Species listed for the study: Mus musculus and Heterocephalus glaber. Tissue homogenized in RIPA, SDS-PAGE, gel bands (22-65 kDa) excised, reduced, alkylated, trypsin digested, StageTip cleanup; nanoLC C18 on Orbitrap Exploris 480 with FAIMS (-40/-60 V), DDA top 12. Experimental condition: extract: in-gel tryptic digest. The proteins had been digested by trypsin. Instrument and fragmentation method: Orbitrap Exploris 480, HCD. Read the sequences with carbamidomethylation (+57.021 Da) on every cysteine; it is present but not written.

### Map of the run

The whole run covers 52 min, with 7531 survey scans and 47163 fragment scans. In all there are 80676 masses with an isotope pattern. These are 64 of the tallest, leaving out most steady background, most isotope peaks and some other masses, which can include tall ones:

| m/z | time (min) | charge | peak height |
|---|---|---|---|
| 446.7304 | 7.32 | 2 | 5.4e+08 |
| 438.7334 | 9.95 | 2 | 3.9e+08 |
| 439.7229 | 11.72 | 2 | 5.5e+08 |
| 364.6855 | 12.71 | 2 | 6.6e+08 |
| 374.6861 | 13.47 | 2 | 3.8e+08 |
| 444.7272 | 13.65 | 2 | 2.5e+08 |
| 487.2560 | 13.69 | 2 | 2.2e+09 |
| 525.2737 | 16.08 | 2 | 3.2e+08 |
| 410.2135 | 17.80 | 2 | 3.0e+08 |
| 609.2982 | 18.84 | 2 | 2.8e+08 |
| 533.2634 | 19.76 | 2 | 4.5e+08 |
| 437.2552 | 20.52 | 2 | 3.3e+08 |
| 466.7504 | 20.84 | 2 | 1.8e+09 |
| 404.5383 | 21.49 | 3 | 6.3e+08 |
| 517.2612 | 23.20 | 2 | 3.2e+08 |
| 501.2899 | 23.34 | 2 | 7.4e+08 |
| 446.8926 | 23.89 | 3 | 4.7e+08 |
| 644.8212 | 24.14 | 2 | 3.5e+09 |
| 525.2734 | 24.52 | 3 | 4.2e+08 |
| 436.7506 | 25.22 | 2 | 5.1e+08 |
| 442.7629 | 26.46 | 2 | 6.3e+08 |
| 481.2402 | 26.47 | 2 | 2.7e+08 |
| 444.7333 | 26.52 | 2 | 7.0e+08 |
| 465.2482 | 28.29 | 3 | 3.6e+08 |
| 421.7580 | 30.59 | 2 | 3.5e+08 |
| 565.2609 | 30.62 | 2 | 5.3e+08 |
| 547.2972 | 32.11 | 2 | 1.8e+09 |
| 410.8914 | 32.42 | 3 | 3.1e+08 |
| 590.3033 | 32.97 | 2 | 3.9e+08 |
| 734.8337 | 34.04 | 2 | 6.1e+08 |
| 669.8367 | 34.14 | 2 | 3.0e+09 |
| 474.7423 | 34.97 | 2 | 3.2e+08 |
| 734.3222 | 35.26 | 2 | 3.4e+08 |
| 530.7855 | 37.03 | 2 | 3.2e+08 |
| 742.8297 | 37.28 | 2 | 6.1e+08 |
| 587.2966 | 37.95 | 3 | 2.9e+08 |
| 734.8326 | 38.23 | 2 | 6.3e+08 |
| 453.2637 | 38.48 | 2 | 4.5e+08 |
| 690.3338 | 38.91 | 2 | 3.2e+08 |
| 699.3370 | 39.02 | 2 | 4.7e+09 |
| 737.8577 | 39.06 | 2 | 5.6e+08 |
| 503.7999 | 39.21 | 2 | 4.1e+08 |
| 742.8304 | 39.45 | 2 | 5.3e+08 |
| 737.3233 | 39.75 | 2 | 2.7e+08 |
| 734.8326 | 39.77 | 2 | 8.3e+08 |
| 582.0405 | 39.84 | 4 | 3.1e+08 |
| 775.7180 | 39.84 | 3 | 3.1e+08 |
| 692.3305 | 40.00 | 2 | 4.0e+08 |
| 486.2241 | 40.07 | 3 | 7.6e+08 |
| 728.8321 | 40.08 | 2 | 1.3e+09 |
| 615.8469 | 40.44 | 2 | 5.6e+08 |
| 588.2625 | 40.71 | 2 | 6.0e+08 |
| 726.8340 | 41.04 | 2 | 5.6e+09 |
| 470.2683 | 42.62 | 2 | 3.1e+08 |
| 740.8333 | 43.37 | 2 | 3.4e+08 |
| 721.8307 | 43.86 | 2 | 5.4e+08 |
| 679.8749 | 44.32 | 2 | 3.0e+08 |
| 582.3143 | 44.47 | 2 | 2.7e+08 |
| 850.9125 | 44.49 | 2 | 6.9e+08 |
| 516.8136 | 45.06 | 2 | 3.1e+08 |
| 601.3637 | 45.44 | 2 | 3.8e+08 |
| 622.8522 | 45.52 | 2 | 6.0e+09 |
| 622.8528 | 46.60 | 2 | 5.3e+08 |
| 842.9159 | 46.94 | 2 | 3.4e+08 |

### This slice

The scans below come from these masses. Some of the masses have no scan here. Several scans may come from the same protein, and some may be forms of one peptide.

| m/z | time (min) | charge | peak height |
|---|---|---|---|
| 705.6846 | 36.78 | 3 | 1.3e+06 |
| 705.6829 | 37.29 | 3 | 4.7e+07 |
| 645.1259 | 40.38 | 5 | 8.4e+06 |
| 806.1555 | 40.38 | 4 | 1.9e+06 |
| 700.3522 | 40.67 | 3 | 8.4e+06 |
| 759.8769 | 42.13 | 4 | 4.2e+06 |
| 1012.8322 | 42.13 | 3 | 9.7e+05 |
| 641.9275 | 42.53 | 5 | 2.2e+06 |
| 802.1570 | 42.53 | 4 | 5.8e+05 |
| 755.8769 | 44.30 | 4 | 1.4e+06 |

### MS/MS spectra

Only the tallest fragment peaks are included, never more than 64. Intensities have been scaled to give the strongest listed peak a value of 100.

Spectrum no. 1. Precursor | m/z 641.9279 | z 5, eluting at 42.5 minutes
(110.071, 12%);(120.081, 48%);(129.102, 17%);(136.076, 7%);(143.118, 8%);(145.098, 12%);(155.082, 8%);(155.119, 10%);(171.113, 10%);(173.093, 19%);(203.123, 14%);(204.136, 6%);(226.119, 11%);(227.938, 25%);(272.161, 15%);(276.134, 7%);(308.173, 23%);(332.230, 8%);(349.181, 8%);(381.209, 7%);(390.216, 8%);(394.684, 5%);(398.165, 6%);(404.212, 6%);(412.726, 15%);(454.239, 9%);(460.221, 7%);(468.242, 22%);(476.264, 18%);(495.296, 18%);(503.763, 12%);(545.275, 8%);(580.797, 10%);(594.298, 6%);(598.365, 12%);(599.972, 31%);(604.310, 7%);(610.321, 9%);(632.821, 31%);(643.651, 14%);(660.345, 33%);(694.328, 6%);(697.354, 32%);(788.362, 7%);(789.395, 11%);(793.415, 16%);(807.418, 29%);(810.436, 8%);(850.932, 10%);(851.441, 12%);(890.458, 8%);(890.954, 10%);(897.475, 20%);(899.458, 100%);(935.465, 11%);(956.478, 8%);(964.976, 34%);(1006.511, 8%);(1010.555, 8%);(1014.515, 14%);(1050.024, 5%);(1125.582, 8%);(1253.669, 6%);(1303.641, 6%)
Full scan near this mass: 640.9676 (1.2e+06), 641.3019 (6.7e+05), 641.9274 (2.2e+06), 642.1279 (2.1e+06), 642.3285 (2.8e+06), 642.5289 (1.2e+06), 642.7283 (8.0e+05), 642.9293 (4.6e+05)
Sequence: IGHPAPSFQATAVMPDGQFKDISLSDYKGK
Probability correct: 99%
Peak annotations:
imm H 110.071
imm F 120.081
y1-H2O 129.102
imm Y 136.076
a2 143.118
int(AT-CO) 145.098
int(AT-H2O) 155.082
b2 171.113
int(AT) 173.093
y2 204.136
int(TAV) 272.161
int(FQ) 276.134
b3 308.173
y3 332.230
y6++ 349.181
int(PDGQ) 398.165
b8++ 404.212
int(PSFQ) 460.221
b9++ 468.242
b5 476.264
y4 495.296
b10++ 503.763
b11-H2O++ 545.275
b12-H2O++ 580.797
y16+++ 599.972
y5 610.321
y17+++ 643.651
b7 660.345
y6 697.354
y14++ 793.415
b8 807.418
y7 810.436
y15++ 850.932
y15++ isotope 851.441
y16-H2O++ 890.458
y16-NH3++ 890.954
y8 897.475
y16++ 899.458
b9 935.465
y17++ 964.976
b10 1006.511
y9 1010.555
y18++ 1014.515
y19++ 1050.024
y10 1125.582
y11 1253.669

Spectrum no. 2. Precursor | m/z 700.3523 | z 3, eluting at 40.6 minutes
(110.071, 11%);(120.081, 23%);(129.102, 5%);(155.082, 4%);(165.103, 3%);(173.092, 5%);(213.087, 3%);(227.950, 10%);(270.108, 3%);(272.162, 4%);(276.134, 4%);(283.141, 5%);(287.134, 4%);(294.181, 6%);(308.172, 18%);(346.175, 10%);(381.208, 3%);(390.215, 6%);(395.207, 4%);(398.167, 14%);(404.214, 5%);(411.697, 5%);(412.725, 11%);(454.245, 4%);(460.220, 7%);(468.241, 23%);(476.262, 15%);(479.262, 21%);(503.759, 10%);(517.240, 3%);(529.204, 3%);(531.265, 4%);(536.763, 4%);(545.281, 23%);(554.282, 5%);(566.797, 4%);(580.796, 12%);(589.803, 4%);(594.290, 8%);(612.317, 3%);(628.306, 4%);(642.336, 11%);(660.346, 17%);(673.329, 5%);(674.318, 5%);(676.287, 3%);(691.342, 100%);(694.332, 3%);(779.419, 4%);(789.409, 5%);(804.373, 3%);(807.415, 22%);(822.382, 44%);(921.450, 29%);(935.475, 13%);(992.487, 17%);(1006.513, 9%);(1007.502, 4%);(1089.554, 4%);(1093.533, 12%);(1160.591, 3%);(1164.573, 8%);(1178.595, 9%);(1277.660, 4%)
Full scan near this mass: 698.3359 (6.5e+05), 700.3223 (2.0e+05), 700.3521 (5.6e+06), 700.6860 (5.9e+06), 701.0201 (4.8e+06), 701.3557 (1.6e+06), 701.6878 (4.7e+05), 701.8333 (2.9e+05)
Compared with scan 1, this peptide measures about 1106.57 Da lighter. The peaks in common include that scan's b5, b7, b8, b8++, b9, b9++, b10 and b10++. Moved by the same mass, divided by the ion's charge: that scan's y16++ to 346.175 (y6++ here), y17++ to 411.697 (y7++ here).
Sequence: IGHPAPSFQATAVMPDGQFK
Probability correct: 99%
Peak annotations:
imm H 110.071
imm F 120.081
y1-H2O 129.102
int(AT-H2O) 155.082
int(AT) 173.092
int(PD) 213.087
int(PDG) 270.108
int(TAV) 272.162
int(FQ) 276.134
y2 294.181
b3 308.172
y6++ 346.175
b8-H2O++ 395.207
int(PDGQ) 398.167
b8++ 404.214
y7++ 411.697
int(PSFQ) 460.220
b9++ 468.241
b5 476.262
y4 479.262
b10++ 503.759
b11-H2O++ 545.281
b11++ 554.282
b12-H2O++ 580.796
b12++ 589.803
y5 594.290
int(PAPSFQ) 628.306
b7-H2O 642.336
b7 660.346
y6-H2O 673.329
y6-NH3 674.318
y6 691.342
a8 779.419
b8-H2O 789.409
y7-H2O 804.373
b8 807.415
y7 822.382
y8 921.450
b9 935.475
y9 992.487
b10 1006.513
b11-H2O 1089.554
y10 1093.533
b12-H2O 1160.591
y11 1164.573
b12 1178.595
b13 1277.660

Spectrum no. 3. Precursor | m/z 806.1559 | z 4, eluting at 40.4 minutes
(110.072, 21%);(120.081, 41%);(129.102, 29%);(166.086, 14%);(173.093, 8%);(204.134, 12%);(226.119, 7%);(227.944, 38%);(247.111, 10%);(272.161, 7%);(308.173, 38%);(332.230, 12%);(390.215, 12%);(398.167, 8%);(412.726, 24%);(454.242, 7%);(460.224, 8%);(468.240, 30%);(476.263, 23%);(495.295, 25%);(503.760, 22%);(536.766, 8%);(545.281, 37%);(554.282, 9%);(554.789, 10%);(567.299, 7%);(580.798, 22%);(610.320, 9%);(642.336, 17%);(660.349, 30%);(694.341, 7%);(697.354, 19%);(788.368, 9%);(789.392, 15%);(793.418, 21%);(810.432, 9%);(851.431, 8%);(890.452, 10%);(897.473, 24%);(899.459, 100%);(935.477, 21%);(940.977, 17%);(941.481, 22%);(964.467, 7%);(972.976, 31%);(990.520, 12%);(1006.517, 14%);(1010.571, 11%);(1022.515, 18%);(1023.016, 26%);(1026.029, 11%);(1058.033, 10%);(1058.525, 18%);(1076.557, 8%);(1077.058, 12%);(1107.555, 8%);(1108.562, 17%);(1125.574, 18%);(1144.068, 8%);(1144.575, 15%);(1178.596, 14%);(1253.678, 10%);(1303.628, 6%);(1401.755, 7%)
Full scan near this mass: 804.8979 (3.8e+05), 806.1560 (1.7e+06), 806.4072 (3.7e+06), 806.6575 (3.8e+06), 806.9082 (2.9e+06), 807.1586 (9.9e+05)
Against scan 1, this peptide measures about 15.99 Da heavier. Shared peaks include that scan's y5, y6, y7, y8, y10, y11, y14++ and y16++. Moved by the same mass, divided by the ion's charge: that scan's y17++ to 972.976, y18++ to 1022.515, y19++ to 1058.033.
Sequence: IGHPAPSFQATAVM[Oxidation]PDGQFKDISLSDYKGK
Probability correct: 99%
Peak annotations:
imm H 110.072
imm F 120.081
y1-H2O 129.102
int(AT) 173.093
y2 204.134
int(VM[Oxidation]) 247.111
int(TAV) 272.161
b3 308.173
y3 332.230
int(PDGQ) 398.167
int(PSFQ) 460.224
b9++ 468.240
b5 476.263
y4 495.295
b10++ 503.760
b11-H2O++ 545.281
b11++ 554.282
y10-NH3++ 554.789
b12-H2O++ 580.798
y5 610.320
b7-H2O 642.336
b7 660.349
y6 697.354
y14++ 793.418
y7 810.432
y16-H2O++ 890.452
y8 897.473
y16++ 899.459
b9 935.477
y17-CH4SO++ 940.977
y17-CH4SO++ isotope 941.481
y17-NH3++ 964.467
y17++ 972.976
b10 1006.517
y18++ 1022.515
y18++ isotope 1023.016
y19-CH4SO++ 1026.029
y19++ 1058.033
y20-CH4SO++ 1076.557
y20-CH4SO++ isotope 1077.058
b11 1107.555
y20++ 1108.562
y10 1125.574
y21++ 1144.068
y21++ isotope 1144.575
b12 1178.596
y11 1253.678

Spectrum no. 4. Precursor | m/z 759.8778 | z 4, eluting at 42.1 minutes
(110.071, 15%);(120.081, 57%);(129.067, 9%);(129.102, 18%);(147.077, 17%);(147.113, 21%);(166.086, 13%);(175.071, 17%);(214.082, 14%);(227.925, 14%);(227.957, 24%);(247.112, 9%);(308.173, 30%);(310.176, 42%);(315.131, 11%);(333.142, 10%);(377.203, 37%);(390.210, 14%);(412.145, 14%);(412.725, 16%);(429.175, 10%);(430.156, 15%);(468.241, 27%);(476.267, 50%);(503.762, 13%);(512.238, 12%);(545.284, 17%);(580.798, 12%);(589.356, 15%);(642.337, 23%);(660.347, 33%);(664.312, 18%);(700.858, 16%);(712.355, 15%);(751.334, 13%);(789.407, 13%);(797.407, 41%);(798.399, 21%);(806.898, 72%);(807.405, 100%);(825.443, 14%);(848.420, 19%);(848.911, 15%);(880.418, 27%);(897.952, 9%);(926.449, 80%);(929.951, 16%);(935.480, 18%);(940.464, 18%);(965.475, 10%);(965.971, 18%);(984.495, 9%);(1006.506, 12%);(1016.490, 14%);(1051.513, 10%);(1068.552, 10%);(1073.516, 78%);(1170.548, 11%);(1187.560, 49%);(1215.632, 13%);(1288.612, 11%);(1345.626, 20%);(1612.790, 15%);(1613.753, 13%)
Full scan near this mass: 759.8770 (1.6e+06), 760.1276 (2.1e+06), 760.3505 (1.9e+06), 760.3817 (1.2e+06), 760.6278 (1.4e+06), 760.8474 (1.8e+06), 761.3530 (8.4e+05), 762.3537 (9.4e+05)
Against scan 3, this peptide measures about 185.11 Da lighter. Recurring here: scan 3's b3, b5, b7, b9, b9++, b10 and b10++. Shifted by that mass: that scan's y3 to 147.113 (y1 here), y4 to 310.176 (y2 here), y6 to 512.238 (y4 here), y8 to 712.355 (y6 here), y10 to 940.464 (y8 here).
Sequence: IGHPAPSFQATAVM[Oxidation]PDGQFKDISLSDYK
Probability correct: 99%
Peak annotations:
imm H 110.071
imm F 120.081
y1-H2O 129.102
y2-NH3++ 147.077
y1 147.113
int(VM[Oxidation]) 247.112
b3 308.173
y2 310.176
b9++ 468.241
b5 476.267
b10++ 503.762
y4 512.238
b11-H2O++ 545.284
b12-H2O++ 580.798
b7-H2O 642.337
b7 660.347
y12++ 700.858
y6 712.355
b8-H2O 789.407
y14++ 806.898
y14++ isotope 807.405
y7 825.443
y15-CH4SO++ 848.420
y15++ 880.418
y16-CH4SO++ 897.952
y16++ 929.951
b9 935.480
y8 940.464
y17++ 965.475
y17++ isotope 965.971
b10 1006.506
y19++ 1051.513
y9 1068.552
y10 1215.632
y14 1612.790

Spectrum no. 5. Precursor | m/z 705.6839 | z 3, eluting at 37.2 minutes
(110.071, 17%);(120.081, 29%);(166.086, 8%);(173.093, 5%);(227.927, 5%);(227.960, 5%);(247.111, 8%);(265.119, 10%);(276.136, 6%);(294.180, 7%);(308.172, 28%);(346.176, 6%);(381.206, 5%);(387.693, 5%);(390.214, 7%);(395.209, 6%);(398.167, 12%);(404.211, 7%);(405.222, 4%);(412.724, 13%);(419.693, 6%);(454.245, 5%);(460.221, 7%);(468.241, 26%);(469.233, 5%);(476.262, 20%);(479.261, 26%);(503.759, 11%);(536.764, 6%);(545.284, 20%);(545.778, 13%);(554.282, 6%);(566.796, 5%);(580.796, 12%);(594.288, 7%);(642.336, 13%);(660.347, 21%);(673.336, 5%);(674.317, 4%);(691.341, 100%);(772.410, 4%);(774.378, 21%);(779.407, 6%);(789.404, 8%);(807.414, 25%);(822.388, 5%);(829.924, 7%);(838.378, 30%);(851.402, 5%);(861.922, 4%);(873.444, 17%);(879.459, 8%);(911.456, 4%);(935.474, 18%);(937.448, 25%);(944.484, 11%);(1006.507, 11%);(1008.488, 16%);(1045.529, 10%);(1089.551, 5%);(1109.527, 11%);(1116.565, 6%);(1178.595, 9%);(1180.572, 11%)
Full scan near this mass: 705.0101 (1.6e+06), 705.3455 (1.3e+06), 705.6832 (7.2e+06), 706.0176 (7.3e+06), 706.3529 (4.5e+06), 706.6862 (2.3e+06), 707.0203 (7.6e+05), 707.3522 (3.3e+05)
Compared with scan 2, the neutral mass is about 15.99 Da heavier. Recurring here: scan 2's b10++, b11++, b12, y2, y4, y5, y6 and y6++. Moved by the same mass, divided by the ion's charge: that scan's y7 to 838.378, y7++ to 419.693, y8 to 937.448, y9 to 1008.488, y10 to 1109.527.
Sequence: IGHPAPSFQATAVM[Oxidation]PDGQFK
Probability correct: 99%
Peak annotations:
imm H 110.071
imm F 120.081
int(AT) 173.093
int(VM[Oxidation]) 247.111
int(FQ) 276.136
y2 294.180
b3 308.172
y6++ 346.176
y7-CH4SO++ 387.693
b8-H2O++ 395.209
int(PDGQ) 398.167
b8++ 404.211
b4 405.222
y7++ 419.693
y8-H2O++ 460.221
b9++ 468.241
b5 476.262
y4 479.261
b10++ 503.759
b11-H2O++ 545.284
b11++ 554.282
b12-H2O++ 580.796
y5 594.288
b7-H2O 642.336
b7 660.347
y6-H2O 673.336
y6-NH3 674.317
y6 691.341
y7-CH4SO 774.378
b8-H2O 789.404
b8 807.414
y7 838.378
y8-CH4SO 873.444
b9 935.474
y8 937.448
y9-CH4SO 944.484
b10 1006.507
y9 1008.488
y10-CH4SO 1045.529
b11-H2O 1089.551
y10 1109.527
y11-CH4SO 1116.565
b12 1178.595
y11 1180.572

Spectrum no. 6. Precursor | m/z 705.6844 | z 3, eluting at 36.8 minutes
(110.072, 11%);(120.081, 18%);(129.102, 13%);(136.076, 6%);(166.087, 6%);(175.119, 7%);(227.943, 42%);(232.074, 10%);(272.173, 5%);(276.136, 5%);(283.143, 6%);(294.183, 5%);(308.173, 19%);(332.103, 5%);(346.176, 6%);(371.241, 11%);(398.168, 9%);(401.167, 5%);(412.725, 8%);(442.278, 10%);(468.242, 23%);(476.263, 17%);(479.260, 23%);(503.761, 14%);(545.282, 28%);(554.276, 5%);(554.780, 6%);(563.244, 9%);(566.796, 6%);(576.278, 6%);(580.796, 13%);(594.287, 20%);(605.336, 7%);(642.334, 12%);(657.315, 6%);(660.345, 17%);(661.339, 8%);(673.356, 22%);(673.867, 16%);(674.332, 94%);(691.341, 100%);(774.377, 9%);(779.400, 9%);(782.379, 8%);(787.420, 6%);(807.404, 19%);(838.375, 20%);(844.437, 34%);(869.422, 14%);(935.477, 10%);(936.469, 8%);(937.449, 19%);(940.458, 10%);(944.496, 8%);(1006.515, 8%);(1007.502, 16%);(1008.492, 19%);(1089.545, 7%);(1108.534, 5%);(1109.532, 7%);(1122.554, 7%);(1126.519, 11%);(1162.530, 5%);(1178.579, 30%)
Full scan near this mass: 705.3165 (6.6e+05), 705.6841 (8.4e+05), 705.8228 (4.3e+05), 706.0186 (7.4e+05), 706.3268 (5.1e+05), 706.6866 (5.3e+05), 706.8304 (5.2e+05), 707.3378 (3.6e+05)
The same precursor as scan 5 and at about the same time. Recurring here: scan 5's y4, y5, y6, y6++, y7, y8, y9 and y10.
Sequence: IGHPAPSFQATAVM[Oxidation]PDGQFK
Probability correct: 99%
Peak annotations:
imm H 110.072
imm F 120.081
y1-H2O 129.102
int(FQ) 276.136
y2 294.183
b3 308.173
y6++ 346.176
int(PDGQ) 398.168
b9++ 468.242
b5 476.263
y4 479.260
b10++ 503.761
b11-H2O++ 545.282
b11++ 554.276
b11++ isotope 554.780
y5-H2O 576.278
b12-H2O++ 580.796
y5 594.287
b7-H2O 642.334
b7 660.345
y6 691.341
y7-CH4SO 774.377
y7 838.375
b9 935.477
y8 937.449
b10 1006.515
y9 1008.492
b11-H2O 1089.545
y10 1109.532
Probably co-isolated: ACGNYGIPCELR, 2+, precursor 705.32. Ions: y1 175.119, b2 232.074, y5 674.332, y6 787.420, y7 844.437, y8 1007.502

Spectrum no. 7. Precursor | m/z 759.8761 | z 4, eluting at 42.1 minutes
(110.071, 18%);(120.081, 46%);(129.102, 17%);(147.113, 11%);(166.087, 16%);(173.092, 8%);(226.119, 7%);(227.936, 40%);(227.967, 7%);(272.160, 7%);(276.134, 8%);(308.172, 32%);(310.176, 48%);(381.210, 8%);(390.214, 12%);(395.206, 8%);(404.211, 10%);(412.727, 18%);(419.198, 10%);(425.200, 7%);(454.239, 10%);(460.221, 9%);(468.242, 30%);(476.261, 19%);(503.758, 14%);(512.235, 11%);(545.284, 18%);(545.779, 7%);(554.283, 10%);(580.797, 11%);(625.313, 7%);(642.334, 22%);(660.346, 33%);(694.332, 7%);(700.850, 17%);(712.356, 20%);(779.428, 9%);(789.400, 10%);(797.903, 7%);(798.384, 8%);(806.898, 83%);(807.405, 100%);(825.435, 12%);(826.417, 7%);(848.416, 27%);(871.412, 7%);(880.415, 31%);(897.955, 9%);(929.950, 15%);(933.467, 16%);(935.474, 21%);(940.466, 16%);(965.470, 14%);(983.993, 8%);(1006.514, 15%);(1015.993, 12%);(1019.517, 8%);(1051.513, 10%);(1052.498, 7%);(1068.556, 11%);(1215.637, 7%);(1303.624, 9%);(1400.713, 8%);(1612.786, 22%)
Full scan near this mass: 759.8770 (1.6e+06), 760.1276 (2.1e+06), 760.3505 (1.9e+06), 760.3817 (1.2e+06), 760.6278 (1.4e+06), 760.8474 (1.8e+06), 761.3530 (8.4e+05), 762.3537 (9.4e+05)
The same precursor as scan 4 and at about the same time. Shared peaks include that scan's y10, y12++, y14, y14++, y15++, y16++, y17++ and y19++.
Sequence: IGHPAPSFQATAVM[Oxidation]PDGQFKDISLSDYK
Probability correct: 99%
Peak annotations:
imm H 110.071
imm F 120.081
y1-H2O 129.102
y1 147.113
int(AT) 173.092
int(TAV) 272.160
int(FQ) 276.134
b3 308.172
y2 310.176
b8-H2O++ 395.206
b8++ 404.211
int(TAVM[Oxidation]) 419.198
y3 425.200
int(PSFQ) 460.221
b9++ 468.242
b5 476.261
b10++ 503.758
y4 512.235
b11-H2O++ 545.284
b11++ 554.283
b12-H2O++ 580.797
y5 625.313
b7-H2O 642.334
b7 660.346
y6-H2O 694.332
y12++ 700.850
y6 712.356
b8-H2O 789.400
y14-NH3++ 798.384
y14++ 806.898
b8 807.405
y7 825.435
y15-CH4SO++ 848.416
y15-H2O++ 871.412
y15++ 880.415
y16-CH4SO++ 897.955
y16++ 929.950
y17-CH4SO++ 933.467
b9 935.474
y8 940.466
y17++ 965.470
y18-CH4SO++ 983.993
b10 1006.514
y18++ 1015.993
y19-CH4SO++ 1019.517
y19++ 1051.513
y9 1068.556
y10 1215.637
y12 1400.713
y14 1612.786

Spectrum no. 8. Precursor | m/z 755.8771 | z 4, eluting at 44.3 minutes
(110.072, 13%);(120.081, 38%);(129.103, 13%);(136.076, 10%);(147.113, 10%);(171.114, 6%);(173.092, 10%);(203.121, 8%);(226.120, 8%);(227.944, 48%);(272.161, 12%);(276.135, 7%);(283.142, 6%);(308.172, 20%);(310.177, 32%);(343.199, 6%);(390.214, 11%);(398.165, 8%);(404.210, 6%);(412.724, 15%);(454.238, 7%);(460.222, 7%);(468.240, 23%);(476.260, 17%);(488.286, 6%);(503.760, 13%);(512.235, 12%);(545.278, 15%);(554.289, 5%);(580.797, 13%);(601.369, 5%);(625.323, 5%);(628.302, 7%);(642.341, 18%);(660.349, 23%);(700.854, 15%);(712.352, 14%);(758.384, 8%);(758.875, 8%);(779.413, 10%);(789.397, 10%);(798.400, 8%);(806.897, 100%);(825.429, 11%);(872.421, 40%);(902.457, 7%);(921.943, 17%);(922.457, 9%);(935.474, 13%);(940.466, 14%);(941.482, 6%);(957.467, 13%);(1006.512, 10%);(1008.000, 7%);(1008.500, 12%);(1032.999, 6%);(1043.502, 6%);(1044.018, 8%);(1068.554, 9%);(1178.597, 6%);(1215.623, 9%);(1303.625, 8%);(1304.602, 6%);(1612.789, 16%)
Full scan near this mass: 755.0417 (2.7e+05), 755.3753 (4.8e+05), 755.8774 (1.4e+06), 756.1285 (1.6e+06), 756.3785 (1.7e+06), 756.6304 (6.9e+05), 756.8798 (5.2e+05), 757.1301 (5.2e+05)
Compared with scan 7, this peptide measures about 16.00 Da lighter. Shared peaks include that scan's y6, y7, y8, y9, y10, y12++, y14 and y14++. Moved by the same mass, divided by the ion's charge: that scan's y15++ to 872.421, y16++ to 921.943, y17++ to 957.467, y18++ to 1008.000, y19++ to 1043.502.
Sequence: IGHPAPSFQATAVMPDGQFKDISLSDYK
Probability correct: 99%
Peak annotations:
imm H 110.072
imm F 120.081
y1-H2O 129.103
imm Y 136.076
y1 147.113
b2 171.114
int(AT) 173.092
int(TAV) 272.161
int(FQ) 276.135
b3 308.172
y2 310.177
int(ATAV) 343.199
int(PDGQ) 398.165
b8++ 404.210
int(PSFQ) 460.222
b9++ 468.240
b5 476.260
b10++ 503.760
y4 512.235
b11-H2O++ 545.278
b11++ 554.289
b12-H2O++ 580.797
y5 625.323
b7-H2O 642.341
b7 660.349
y12++ 700.854
y6 712.352
y13++ 758.384
b8-H2O 789.397
y14++ 806.897
y7 825.429
y15++ 872.421
y16++ 921.943
y8-H2O 922.457
b9 935.474
y8 940.466
y17++ 957.467
b10 1006.512
y18++ 1008.000
y18++ isotope 1008.500
y19++ 1043.502
y9 1068.554
b12 1178.597
y10 1215.623
y14 1612.789

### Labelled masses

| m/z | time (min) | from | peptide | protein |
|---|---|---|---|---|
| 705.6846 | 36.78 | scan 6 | IGHPAPSFQATAVM[Oxidation]PDGQFK | Prdx1 |
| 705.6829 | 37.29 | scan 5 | IGHPAPSFQATAVM[Oxidation]PDGQFK | Prdx1 |
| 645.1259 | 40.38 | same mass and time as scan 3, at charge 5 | IGHPAPSFQATAVM[Oxidation]PDGQFKDISLSDYKGK | Prdx1 |
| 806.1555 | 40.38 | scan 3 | IGHPAPSFQATAVM[Oxidation]PDGQFKDISLSDYKGK | Prdx1 |
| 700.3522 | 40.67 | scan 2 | IGHPAPSFQATAVMPDGQFK | Prdx1 |
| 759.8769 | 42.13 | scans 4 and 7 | IGHPAPSFQATAVM[Oxidation]PDGQFKDISLSDYK | Prdx1 |
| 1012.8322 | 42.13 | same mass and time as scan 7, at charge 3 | IGHPAPSFQATAVM[Oxidation]PDGQFKDISLSDYK | Prdx1 |
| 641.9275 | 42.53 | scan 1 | IGHPAPSFQATAVMPDGQFKDISLSDYKGK | Prdx1 |
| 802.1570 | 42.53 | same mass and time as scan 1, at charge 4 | IGHPAPSFQATAVMPDGQFKDISLSDYKGK | Prdx1 |
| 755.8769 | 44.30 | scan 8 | IGHPAPSFQATAVMPDGQFKDISLSDYK | Prdx1 |

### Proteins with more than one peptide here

- Scans 1, 2, 3, 4, 5, 6, 7 and 8: 3 peptides of Peroxiredoxin-1 (Prdx1, G5ARW1, Heterocephalus glaber). These scans cover residues 8-37 of its 199 residues.